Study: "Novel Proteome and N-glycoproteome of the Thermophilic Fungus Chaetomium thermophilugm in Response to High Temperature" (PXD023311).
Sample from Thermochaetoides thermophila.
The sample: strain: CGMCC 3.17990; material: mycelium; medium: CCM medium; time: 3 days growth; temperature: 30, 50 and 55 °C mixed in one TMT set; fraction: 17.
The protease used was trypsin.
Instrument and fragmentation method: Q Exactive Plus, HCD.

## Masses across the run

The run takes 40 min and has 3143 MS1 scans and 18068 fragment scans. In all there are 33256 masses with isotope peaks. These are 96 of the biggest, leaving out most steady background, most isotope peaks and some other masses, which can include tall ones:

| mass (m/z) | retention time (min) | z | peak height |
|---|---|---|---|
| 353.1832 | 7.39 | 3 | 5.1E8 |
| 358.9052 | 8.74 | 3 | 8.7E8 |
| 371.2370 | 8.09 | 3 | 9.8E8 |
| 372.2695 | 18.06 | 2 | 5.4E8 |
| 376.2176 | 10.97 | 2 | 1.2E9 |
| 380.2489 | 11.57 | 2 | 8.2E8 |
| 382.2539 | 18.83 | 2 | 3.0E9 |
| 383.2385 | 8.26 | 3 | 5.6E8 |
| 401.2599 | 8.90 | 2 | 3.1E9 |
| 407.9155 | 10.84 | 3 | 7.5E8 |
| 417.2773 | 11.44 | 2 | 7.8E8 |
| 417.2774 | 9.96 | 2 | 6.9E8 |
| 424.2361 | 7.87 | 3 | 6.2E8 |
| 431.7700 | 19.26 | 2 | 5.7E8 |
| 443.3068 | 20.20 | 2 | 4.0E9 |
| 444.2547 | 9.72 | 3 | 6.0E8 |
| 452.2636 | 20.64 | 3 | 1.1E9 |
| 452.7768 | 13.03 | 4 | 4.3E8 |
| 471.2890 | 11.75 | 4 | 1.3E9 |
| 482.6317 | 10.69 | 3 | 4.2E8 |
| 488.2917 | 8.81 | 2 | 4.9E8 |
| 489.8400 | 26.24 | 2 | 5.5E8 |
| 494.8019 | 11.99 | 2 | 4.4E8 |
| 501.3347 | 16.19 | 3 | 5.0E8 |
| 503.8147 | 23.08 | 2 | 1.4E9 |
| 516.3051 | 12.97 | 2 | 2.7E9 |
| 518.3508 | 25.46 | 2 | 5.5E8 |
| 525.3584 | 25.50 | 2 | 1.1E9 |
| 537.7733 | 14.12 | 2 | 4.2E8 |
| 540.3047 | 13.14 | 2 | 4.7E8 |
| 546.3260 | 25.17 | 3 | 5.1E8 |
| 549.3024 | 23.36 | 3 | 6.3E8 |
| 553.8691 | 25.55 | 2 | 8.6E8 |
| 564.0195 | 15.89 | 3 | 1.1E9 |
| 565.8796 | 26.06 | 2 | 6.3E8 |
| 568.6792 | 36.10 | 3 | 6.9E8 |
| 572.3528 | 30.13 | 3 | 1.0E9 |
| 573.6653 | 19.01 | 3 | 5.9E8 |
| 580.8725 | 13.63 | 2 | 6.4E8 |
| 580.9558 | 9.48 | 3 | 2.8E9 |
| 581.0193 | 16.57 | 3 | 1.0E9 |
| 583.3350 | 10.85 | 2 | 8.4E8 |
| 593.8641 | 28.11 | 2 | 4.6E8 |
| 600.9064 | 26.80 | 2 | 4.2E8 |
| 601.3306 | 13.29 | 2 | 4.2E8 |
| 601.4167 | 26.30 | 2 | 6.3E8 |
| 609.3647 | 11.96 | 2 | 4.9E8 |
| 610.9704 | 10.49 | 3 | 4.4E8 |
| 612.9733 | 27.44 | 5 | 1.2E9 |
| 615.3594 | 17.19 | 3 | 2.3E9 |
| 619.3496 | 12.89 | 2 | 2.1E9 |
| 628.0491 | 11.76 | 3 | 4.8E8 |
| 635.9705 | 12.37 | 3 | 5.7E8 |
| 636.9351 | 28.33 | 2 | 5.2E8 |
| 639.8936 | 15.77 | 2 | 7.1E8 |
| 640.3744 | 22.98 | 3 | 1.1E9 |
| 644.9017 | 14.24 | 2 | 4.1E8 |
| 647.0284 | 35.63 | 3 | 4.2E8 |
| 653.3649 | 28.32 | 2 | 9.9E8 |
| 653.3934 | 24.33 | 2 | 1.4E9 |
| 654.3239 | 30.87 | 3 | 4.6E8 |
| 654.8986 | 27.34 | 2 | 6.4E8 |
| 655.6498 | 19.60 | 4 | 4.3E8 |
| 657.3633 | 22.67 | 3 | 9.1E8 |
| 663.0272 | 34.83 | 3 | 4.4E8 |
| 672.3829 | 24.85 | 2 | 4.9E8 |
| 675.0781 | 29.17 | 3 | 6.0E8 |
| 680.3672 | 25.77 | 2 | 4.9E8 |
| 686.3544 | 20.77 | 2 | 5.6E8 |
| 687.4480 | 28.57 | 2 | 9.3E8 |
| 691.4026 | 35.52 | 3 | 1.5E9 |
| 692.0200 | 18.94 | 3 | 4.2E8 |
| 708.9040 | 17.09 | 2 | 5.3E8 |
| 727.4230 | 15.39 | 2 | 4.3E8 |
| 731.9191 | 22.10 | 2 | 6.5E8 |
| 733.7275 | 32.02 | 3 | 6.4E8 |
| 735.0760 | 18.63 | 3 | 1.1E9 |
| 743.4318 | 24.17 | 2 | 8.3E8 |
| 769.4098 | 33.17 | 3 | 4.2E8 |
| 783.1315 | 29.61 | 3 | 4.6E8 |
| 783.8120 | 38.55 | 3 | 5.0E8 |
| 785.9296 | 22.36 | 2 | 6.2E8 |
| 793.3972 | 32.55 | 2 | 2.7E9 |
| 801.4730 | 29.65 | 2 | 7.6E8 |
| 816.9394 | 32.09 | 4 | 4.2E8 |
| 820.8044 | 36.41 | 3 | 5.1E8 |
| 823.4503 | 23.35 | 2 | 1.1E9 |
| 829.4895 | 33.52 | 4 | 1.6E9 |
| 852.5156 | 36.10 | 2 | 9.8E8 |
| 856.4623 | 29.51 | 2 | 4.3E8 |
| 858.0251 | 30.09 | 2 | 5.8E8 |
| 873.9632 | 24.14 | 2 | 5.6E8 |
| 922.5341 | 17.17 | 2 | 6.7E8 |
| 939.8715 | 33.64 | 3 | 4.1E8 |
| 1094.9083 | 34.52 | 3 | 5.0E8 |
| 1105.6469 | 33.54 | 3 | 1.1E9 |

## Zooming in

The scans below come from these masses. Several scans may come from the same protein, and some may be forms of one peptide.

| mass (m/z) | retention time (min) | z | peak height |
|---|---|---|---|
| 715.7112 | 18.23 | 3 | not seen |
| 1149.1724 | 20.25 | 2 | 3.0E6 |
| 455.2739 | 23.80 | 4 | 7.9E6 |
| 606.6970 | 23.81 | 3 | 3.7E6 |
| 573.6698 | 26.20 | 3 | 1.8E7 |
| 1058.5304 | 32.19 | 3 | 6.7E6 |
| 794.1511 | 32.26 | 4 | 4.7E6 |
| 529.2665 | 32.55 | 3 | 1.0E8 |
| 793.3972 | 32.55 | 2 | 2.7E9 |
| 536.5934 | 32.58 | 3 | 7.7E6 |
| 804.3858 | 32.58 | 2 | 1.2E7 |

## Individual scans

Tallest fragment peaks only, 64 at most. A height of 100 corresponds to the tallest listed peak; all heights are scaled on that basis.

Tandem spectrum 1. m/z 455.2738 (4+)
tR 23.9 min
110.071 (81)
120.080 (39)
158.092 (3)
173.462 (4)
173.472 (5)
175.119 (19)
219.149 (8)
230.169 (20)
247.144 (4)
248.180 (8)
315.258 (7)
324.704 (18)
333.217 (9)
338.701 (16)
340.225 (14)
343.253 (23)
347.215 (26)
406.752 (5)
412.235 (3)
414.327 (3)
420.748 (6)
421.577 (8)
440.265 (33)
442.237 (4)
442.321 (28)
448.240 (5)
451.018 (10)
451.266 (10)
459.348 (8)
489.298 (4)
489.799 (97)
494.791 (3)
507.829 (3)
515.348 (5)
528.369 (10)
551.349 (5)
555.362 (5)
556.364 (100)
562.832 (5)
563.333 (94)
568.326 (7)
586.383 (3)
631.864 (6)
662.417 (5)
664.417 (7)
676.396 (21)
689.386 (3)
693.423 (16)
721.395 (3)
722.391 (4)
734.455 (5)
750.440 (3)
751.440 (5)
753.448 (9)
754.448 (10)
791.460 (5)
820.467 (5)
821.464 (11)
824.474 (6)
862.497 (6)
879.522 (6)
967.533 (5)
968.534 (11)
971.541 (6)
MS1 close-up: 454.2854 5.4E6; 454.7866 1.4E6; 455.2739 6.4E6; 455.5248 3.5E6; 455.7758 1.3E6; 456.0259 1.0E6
What each peak is: y(1) 175.119, y(3)^2+ 340.225, y(5) 879.522, y(5)^2+ 440.265, y(6)^2+ 489.799, y(7)^2+ 563.333, y(8)^2+ 631.864, y(8)^3+ 421.577, b(1) 343.253, b(2) 442.321, b(3) 556.364, b(4) 693.423, b(4)^2+ 347.215, b(5)^2+ 420.748, y(1)-NH3 158.092, y(2)-NH3 515.348, y(3)-NH3 662.417, y(4)-NH3 791.460, y(5)-NH3 862.497, b(4)-NH3 676.396, b(4)-NH3^2+ 338.701, b(5)-NH3^2+ 412.235, a(1) 315.258, a(2) 414.327, a(3) 528.369, prec-NH3^4+ 451.018, int(FV-CO) 219.149, int(FV) 247.144, H immonium 110.071, F immonium 120.080, whole tag 230.169, prec-NH3^4+ iso1 451.266
Leading candidate: (+229.16)-LVNHFVAEFK(+229.16)R [confident]

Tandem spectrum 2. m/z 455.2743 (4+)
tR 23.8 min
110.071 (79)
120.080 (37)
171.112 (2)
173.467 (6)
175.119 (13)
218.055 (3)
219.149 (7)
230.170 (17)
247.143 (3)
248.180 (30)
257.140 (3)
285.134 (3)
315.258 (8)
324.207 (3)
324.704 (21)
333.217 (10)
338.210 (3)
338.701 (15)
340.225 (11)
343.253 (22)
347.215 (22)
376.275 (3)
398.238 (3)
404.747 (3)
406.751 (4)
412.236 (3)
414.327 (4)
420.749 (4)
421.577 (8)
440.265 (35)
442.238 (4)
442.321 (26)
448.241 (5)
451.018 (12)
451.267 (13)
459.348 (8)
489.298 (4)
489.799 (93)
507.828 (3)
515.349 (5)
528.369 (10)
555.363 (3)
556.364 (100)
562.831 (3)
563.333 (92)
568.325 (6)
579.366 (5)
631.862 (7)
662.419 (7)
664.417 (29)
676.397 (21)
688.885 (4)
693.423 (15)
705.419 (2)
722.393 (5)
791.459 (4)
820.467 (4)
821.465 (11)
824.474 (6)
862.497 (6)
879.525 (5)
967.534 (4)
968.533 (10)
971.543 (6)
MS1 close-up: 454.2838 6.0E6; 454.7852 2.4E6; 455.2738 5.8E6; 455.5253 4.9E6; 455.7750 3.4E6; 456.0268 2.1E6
Same precursor as scan 1 and at about the same time. Shared peaks include scan 1's y(1), y(3)^2+, y(5), y(5)^2+, y(6)^2+, y(7)^2+, y(8)^2+ and y(8)^3+.
What each peak is: y(1) 175.119, y(3)^2+ 340.225, y(4)^2+ 404.747, y(5) 879.525, y(5)^2+ 440.265, y(6)^2+ 489.799, y(7)^2+ 563.333, y(8)^2+ 631.862, y(8)^3+ 421.577, y(9)^2+ 688.885, b(1) 343.253, b(2) 442.321, b(3) 556.364, b(4) 693.423, b(4)^2+ 347.215, b(5)^2+ 420.749, y(2)-NH3 515.349, y(3)-NH3 662.419, y(4)-NH3 791.459, y(5)-NH3 862.497, b(4)-NH3 676.397, b(4)-H2O^2+ 338.210, b(4)-NH3^2+ 338.701, b(5)-NH3^2+ 412.236, a(1) 315.258, a(2) 414.327, a(3) 528.369, prec-NH3^4+ 451.018, int(VA) 171.112, int(FV-CO) 219.149, int(FV) 247.143, int(HF-CO) 257.140, int(HF) 285.134, H immonium 110.071, F immonium 120.080, whole tag 230.170, prec-NH3^4+ iso1 451.267
Leading candidate: (+229.16)-LVNHFVAEFK(+229.16)R [confident]

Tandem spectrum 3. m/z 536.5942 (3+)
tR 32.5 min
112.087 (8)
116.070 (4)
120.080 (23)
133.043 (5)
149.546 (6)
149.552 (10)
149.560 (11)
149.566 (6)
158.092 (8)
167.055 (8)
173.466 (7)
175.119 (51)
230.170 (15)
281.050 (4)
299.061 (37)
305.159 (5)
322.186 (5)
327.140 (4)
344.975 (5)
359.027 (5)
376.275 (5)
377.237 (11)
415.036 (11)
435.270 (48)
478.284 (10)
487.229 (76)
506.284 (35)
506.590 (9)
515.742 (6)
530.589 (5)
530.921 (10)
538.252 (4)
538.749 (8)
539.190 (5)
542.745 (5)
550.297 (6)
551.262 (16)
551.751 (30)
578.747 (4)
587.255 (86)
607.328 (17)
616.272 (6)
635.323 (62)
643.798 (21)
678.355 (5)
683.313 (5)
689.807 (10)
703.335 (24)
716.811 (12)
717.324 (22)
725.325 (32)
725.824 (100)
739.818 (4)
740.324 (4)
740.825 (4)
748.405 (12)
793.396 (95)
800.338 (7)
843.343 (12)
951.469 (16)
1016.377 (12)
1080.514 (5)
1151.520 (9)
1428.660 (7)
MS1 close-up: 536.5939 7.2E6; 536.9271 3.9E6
What each peak is: y(1) 175.119, y(2) 322.186, y(3) 435.270, y(4) 550.297, y(5) 678.355, y(7) 951.469, y(8)^2+ 551.751, y(9)^2+ 616.272, b(1) 377.237, b(2) 506.284, y(1)-NH3 158.092, y(2)-NH3 305.159, y(8)-H2O^2+ 542.745, a(2) 478.284, prec-H2O^3+ 530.589, prec-NH3^3+ 530.921, R-NH3 immonium 112.087, F immonium 120.080, C(cam) immonium 133.043, whole tag 230.170
Leading candidate: (+229.16)-FEELC(+57.02)QDLFR and a sodium ion in place of a proton (+21.982 Da), position not fixed by the fragments [probable]

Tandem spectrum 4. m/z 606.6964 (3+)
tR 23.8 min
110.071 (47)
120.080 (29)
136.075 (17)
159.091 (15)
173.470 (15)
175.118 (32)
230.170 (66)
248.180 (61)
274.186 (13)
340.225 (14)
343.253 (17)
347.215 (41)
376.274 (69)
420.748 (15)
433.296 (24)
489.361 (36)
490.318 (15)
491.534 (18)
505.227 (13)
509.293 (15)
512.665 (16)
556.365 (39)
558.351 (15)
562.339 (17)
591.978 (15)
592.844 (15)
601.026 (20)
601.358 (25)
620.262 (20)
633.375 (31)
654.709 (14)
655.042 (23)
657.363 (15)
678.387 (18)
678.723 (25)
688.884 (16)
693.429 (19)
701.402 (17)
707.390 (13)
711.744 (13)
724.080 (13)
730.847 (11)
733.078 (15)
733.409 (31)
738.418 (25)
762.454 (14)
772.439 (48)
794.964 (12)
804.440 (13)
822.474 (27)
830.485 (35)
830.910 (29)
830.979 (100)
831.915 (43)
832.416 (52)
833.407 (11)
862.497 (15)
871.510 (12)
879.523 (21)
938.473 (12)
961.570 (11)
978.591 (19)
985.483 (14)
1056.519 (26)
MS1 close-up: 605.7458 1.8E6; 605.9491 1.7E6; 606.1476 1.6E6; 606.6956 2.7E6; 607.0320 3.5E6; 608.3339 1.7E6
Same neutral mass as scan 2, at another charge and at about the same time. The peaks in common include that scan's b(3), b(4), b(4)^2+, b(5)^2+, y(1), y(3)^2+, y(5) and y(9)^2+.
What each peak is: y(1) 175.118, y(3)^2+ 340.225, y(5) 879.523, y(6) 978.591, y(9)^2+ 688.884, y(10)^2+ 738.418, b(1) 343.253, b(3) 556.365, b(4) 693.429, b(4)^2+ 347.215, b(5)^2+ 420.748, y(5)-NH3 862.497, y(6)-NH3 961.570, prec-NH3^3+ 601.026, H immonium 110.071, F immonium 120.080, whole tag 230.170, prec-NH3^3+ iso1 601.358
Leading candidate: (+229.16)-LVNHFVAEFK(+229.16)R [confident]

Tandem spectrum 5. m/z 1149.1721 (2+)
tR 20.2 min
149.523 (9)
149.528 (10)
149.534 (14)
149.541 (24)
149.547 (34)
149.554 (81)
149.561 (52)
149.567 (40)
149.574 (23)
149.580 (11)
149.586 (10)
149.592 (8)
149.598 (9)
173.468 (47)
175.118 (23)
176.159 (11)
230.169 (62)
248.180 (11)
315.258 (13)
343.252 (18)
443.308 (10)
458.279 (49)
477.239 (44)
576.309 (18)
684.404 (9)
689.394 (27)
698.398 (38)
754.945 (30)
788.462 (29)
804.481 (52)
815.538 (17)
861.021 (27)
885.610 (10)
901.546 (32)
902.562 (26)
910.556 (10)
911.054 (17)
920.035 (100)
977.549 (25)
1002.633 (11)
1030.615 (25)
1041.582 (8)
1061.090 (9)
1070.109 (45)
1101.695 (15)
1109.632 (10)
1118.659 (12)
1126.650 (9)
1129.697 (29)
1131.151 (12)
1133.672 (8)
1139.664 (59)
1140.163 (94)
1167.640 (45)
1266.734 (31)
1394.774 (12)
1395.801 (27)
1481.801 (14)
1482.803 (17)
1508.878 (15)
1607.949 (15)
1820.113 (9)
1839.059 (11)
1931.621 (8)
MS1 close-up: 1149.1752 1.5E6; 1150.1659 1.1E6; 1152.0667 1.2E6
What each peak is: y(1) 175.118, y(5) 477.239, y(6) 576.309, y(7) 689.394, y(8) 788.462, y(9) 901.546, y(11) 1167.640, y(13) 1394.774, y(14) 1481.801, y(15) 1839.059, y(15)^2+ 920.035, y(16)^2+ 977.549, b(1) 343.252, b(2) 458.279, b(3) 815.538, b(4) 902.562, b(5) 1030.615, b(6) 1129.697, b(8) 1395.801, b(8)^2+ 698.398, b(9) 1508.878, b(9)^2+ 754.945, b(10) 1607.949, b(10)^2+ 804.481, b(11)^2+ 861.021, b(12) 1820.113, b(12)^2+ 910.556, a(1) 315.258, a(5) 1002.633, a(6) 1101.695, prec-H2O^2+ 1139.664, prec-NH3^2+ 1140.163, whole tag 230.169, b(12)^2+ iso1 911.054, y(14) iso1 1482.803
Leading candidate: (+229.16)-IDK(+229.16)SQVHEIVLVGGSTR via the M+1 peak [confident]

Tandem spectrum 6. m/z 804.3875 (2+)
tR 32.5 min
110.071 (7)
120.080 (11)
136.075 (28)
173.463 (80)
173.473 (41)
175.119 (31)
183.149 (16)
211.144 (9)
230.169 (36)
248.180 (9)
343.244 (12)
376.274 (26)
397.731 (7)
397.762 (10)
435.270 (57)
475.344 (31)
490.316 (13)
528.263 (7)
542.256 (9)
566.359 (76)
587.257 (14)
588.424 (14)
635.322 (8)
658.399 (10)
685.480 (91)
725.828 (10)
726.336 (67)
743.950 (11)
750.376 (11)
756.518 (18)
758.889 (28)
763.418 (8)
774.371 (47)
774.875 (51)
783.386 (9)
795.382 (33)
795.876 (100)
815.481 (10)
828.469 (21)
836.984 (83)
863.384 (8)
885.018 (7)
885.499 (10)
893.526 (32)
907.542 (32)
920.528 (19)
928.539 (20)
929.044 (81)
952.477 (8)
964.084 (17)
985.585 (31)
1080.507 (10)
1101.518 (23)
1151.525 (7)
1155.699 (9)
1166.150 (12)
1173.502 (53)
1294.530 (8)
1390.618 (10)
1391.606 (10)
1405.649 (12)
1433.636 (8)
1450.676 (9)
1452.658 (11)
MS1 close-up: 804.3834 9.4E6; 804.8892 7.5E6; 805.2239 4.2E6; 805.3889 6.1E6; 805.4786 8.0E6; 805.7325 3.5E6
What each peak is: nothing assigned
Leading candidate: no confident match

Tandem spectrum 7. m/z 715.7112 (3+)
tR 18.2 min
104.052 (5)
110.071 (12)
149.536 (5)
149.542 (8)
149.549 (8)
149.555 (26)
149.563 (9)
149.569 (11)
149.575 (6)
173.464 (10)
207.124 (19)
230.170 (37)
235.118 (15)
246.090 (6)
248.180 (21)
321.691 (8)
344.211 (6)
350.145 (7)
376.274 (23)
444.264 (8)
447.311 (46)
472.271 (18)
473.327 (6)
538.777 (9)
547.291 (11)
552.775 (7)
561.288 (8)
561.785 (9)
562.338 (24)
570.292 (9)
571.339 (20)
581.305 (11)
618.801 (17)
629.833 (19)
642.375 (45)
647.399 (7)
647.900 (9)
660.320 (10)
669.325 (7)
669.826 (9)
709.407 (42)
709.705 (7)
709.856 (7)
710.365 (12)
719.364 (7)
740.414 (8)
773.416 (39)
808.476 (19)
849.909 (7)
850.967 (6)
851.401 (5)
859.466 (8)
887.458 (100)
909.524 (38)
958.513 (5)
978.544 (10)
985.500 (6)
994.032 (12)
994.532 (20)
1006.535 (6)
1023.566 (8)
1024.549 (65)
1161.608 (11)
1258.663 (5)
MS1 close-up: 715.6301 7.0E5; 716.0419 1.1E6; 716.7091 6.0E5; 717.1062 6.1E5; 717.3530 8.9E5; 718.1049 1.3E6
What each peak is: y(1) 376.274, y(2) 447.311, y(3) 562.338, y(4) 709.407, y(5) 808.476, y(6) 909.524, y(7) 1024.549, y(8) 1161.608, y(8)^2+ 581.305, y(9) 1258.663, y(9)^2+ 629.833, b(1) 344.211, b(2) 472.271, b(3) 571.339, b(4) 642.375, b(5) 773.416, b(6) 887.458, b(8)^2+ 561.288, b(9)^2+ 618.801, b(10)^2+ 669.325, b(13)^2+ 849.909, y(7)-H2O 1006.535, b(8)-NH3^2+ 552.775, b(10)-H2O^2+ 660.320, b(11)-H2O^2+ 709.856, a(6) 859.466, prec-H2O^3+ 709.705, int(PH-CO) 207.124, int(PH) 235.118, int(MN) 246.090, int(PHN(+0.98)) 350.145, M immonium 104.052, H immonium 110.071, whole tag 230.170, b(8)^2+ iso1 561.785, b(10)^2+ iso1 669.826
Leading candidate: (+229.16)-NQVAMNPHN(+0.98)TVFDAK(+229.16) [confident]

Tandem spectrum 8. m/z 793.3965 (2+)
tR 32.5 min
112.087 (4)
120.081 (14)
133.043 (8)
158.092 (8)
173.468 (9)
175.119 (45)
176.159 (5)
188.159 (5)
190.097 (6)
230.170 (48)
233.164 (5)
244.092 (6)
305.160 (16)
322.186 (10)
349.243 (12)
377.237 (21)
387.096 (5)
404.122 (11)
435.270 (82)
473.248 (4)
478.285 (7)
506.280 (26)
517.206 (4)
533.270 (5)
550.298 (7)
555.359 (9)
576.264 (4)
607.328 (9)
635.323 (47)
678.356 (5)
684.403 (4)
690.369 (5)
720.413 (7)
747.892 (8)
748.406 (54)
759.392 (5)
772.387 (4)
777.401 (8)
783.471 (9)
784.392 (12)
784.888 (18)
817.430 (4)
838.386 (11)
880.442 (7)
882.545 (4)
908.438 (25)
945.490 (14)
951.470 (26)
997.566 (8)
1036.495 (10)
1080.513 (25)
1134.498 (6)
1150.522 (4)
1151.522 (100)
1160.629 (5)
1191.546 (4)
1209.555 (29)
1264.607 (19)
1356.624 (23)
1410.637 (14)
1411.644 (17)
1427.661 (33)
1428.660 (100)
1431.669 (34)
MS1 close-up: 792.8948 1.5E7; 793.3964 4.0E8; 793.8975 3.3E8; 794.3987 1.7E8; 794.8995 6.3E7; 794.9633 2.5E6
Against scan 3, the neutral mass is about 21.98 Da lighter. The peaks in common include scan 3's b(1), b(2), y(1), y(2), y(3), y(4), y(5) and y(7).
What each peak is: y(1) 175.119, y(2) 322.186, y(3) 435.270, y(4) 550.298, y(5) 678.356, y(6) 838.386, y(7) 951.470, y(8) 1080.513, y(9) 1209.555, b(1) 377.237, b(2) 506.280, b(3) 635.323, b(4) 748.406, b(5) 908.438, b(6) 1036.495, b(7) 1151.522, b(8) 1264.607, y(1)-NH3 158.092, y(2)-NH3 305.160, y(4)-NH3 533.270, y(9)-H2O 1191.546, b(7)-NH3 1134.498, a(1) 349.243, a(2) 478.285, a(3) 607.328, a(4) 720.413, a(5) 880.442, prec-H2O^2+ 784.392, prec-NH3^2+ 784.888, int(QD) 244.092, int(C(+57.02)QD) 404.122, int(LC(+57.02)QD) 517.206, R-NH3 immonium 112.087, F immonium 120.081, C(cam) immonium 133.043, whole tag 230.170
Leading candidate: (+229.16)-FEELC(+57.02)QDLFR [confident]

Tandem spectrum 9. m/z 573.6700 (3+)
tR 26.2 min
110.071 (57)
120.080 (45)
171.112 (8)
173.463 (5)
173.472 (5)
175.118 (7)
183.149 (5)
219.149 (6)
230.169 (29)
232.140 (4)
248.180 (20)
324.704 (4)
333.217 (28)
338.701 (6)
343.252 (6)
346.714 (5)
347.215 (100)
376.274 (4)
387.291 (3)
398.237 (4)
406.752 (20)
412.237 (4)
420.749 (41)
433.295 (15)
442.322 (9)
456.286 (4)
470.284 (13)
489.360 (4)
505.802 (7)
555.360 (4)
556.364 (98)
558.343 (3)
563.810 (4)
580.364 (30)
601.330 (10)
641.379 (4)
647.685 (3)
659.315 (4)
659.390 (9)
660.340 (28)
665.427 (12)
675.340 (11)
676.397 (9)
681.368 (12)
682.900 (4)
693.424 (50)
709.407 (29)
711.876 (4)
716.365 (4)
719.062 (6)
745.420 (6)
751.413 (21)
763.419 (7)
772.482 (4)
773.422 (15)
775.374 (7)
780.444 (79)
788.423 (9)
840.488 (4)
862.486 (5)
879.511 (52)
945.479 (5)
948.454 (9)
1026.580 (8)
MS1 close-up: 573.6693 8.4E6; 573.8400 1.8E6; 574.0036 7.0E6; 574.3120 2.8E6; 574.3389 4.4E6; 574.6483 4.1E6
What each peak is: nothing assigned
Leading candidate: unidentified

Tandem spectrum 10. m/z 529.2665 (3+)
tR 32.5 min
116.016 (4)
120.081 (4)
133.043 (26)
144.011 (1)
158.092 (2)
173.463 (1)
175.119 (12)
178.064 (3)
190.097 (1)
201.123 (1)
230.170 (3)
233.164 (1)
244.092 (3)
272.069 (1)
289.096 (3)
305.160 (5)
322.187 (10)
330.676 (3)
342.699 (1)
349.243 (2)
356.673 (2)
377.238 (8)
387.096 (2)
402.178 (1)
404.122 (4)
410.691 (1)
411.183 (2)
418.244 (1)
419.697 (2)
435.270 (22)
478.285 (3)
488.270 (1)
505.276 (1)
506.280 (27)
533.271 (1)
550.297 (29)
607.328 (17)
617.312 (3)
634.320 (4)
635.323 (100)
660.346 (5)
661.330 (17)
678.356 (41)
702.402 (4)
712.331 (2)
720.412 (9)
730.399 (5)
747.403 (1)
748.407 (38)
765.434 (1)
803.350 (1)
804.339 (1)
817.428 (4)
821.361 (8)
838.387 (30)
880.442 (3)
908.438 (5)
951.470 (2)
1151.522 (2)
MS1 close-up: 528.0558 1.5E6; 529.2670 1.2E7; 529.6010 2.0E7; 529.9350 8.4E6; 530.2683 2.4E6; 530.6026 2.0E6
The same neutral mass as scan 8, at another charge and at about the same time. The peaks in common include that scan's b(7), y(1), y(2), y(3), y(4), y(5), y(6) and y(7).
What each peak is: y(1) 175.119, y(2) 322.187, y(3) 435.270, y(4) 550.297, y(5) 678.356, y(6) 838.387, y(6)^2+ 419.697, y(7) 951.470, b(1) 377.238, b(2) 506.280, b(3) 635.323, b(4) 748.407, b(5) 908.438, b(7) 1151.522, y(1)-NH3 158.092, y(2)-NH3 305.160, y(3)-NH3 418.244, y(4)-NH3 533.271, y(5)-H2O 660.346, y(5)-NH3 661.330, y(5)-H2O^2+ 330.676, y(6)-NH3 821.361, y(6)-H2O^2+ 410.691, y(6)-NH3^2+ 411.183, b(2)-H2O 488.270, b(3)-H2O 617.312, b(4)-H2O 730.399, a(1) 349.243, a(2) 478.285, a(3) 607.328, a(4) 720.412, a(5) 880.442, int(QD) 244.092, int(C(+57.02)Q) 289.096, int(LC(+57.02)Q) 402.178, int(C(+57.02)QD) 404.122, F immonium 120.081, C(cam) immonium 133.043, whole tag 230.170
Leading candidate: (+229.16)-FEELC(+57.02)QDLFR [confident]

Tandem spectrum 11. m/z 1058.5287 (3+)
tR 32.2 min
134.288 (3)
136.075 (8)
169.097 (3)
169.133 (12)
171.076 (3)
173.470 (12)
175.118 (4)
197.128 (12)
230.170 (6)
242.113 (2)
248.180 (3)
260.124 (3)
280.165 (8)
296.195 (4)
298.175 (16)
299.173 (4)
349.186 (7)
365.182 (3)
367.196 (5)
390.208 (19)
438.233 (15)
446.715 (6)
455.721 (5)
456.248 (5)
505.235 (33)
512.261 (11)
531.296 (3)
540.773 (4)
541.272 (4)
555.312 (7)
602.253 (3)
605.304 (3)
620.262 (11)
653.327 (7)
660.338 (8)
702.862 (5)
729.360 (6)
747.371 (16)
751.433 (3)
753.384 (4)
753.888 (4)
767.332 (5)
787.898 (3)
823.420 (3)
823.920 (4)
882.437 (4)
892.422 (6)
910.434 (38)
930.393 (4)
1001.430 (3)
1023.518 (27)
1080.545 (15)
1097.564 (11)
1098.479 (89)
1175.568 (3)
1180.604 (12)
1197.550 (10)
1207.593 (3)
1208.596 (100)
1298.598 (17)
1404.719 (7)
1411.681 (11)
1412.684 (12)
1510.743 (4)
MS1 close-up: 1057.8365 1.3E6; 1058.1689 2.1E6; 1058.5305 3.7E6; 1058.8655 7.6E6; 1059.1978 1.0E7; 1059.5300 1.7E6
What each peak is: y(1) 175.118, y(3) 390.208, y(4) 505.235, y(5) 620.262, y(6) 767.332, y(7) 930.393, y(8) 1001.430, y(9) 1098.479, y(10) 1197.550, y(11) 1298.598, y(12) 1411.681, y(13) 1510.743, b(3) 531.296, b(4) 660.338, b(5) 747.371, b(6) 910.434, b(7) 1023.518, b(8) 1080.545, b(9) 1208.596, b(11) 1404.719, y(5)-H2O 602.253, b(5)-H2O 729.360, b(6)-H2O 892.422, a(6) 882.437, a(9) 1180.604, int(PA) 169.097, int(PV-CO) 169.133, int(PV) 197.128, int(TSA-H2O) 242.113, int(TSA) 260.124, int(PVT-H2O) 280.165, int(PVT) 298.175, int(LGQ) 299.173, int(PVTSAV) 555.312, Y immonium 136.075, whole tag 230.170, y(12) iso1 1412.684
Leading candidate: (+229.16)-ETAESYLGQPVTSAVITVPAYFN(+0.98)DSQR [confident]

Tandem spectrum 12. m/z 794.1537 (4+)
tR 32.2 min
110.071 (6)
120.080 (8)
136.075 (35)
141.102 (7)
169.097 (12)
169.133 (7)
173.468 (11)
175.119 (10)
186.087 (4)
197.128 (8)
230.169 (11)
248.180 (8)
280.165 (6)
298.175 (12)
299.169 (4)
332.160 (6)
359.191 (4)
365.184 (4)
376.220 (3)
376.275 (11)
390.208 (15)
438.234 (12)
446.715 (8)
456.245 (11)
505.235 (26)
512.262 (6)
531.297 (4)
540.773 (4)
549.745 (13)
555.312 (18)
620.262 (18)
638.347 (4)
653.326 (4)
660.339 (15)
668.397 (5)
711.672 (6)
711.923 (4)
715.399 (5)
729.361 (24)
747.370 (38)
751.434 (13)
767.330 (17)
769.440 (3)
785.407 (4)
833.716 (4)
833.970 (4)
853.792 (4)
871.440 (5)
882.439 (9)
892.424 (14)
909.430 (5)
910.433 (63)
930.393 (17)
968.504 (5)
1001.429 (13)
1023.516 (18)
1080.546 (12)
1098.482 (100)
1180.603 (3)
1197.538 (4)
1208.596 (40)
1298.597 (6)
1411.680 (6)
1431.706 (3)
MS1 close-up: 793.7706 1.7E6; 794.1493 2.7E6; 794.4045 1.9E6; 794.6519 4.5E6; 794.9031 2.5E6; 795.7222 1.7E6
The same neutral mass as scan 11, in a different charge state and at about the same time. The peaks in common include that scan's y(4), y(5), y(6), y(7), y(8), y(9), y(11) and y(12).
What each peak is: y(1) 175.119, y(3) 390.208, y(4) 505.235, y(5) 620.262, y(6) 767.330, y(7) 930.393, y(8) 1001.429, y(9) 1098.482, y(9)^2+ 549.745, y(11) 1298.597, y(12) 1411.680, b(3) 531.297, b(4) 660.339, b(5) 747.370, b(6) 910.433, b(7) 1023.516, b(8) 1080.546, b(9) 1208.596, b(5)-H2O 729.361, b(6)-H2O 892.424, a(6) 882.439, a(9) 1180.603, int(PA-CO) 141.102, int(PA) 169.097, int(PV-CO) 169.133, int(GQ) 186.087, int(PV) 197.128, int(PVT-H2O) 280.165, int(PVT) 298.175, int(LGQ) 299.169, int(PAY) 332.160, int(VTSA) 359.191, int(PVTSA) 456.245, int(PVTSAV) 555.312, F immonium 120.080, Y immonium 136.075, whole tag 230.169
Leading candidate: (+229.16)-ETAESYLGQPVTSAVITVPAYFN(+0.98)DSQR [confident]

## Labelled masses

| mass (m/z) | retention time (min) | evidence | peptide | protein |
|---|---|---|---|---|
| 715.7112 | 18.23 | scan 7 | (+229.16)-NQVAMNPHN(+0.98)TVFDAK(+229.16) | Heat shock protein 70-like protein (G0RYP6) |
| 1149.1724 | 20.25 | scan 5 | (+229.16)-IDK(+229.16)SQVHEIVLVGGSTR via the M+1 peak | Heat shock protein 70-like protein (G0RYP6) |
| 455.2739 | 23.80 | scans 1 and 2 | (+229.16)-LVNHFVAEFK(+229.16)R | Heat shock protein 70-like protein (G0RYP6) |
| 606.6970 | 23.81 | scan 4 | (+229.16)-LVNHFVAEFK(+229.16)R | Heat shock protein 70-like protein (G0RYP6) |
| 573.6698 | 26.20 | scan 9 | unassigned | - |
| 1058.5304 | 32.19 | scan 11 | (+229.16)-ETAESYLGQPVTSAVITVPAYFN(+0.98)DSQR | Heat shock protein 70-like protein (G0RYP6) |
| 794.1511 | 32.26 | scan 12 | (+229.16)-ETAESYLGQPVTSAVITVPAYFN(+0.98)DSQR | Heat shock protein 70-like protein (G0RYP6) |
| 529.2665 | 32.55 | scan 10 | (+229.16)-FEELC(+57.02)QDLFR | Heat shock protein 70-like protein (G0RYP6) |
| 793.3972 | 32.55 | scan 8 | (+229.16)-FEELC(+57.02)QDLFR | Heat shock protein 70-like protein (G0RYP6) |
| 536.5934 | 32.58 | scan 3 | (+229.16)-FEELC(+57.02)QDLFR and a sodium ion in place of a proton (+21.982 Da), position not fixed by the fragments | Heat shock protein 70-like protein (G0RYP6) |
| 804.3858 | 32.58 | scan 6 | unassigned | - |

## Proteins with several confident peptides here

- Scans 1, 2, 3, 4, 5, 7, 8, 10, 11 and 12: 5 peptides of Heat shock protein 70-like protein (CTHT_0007430, G0RYP6, Chaetomium thermophilum). These scans cover residues 55-69, 127-153, 235-245, 300-309 and 324-340 of its 649 residues.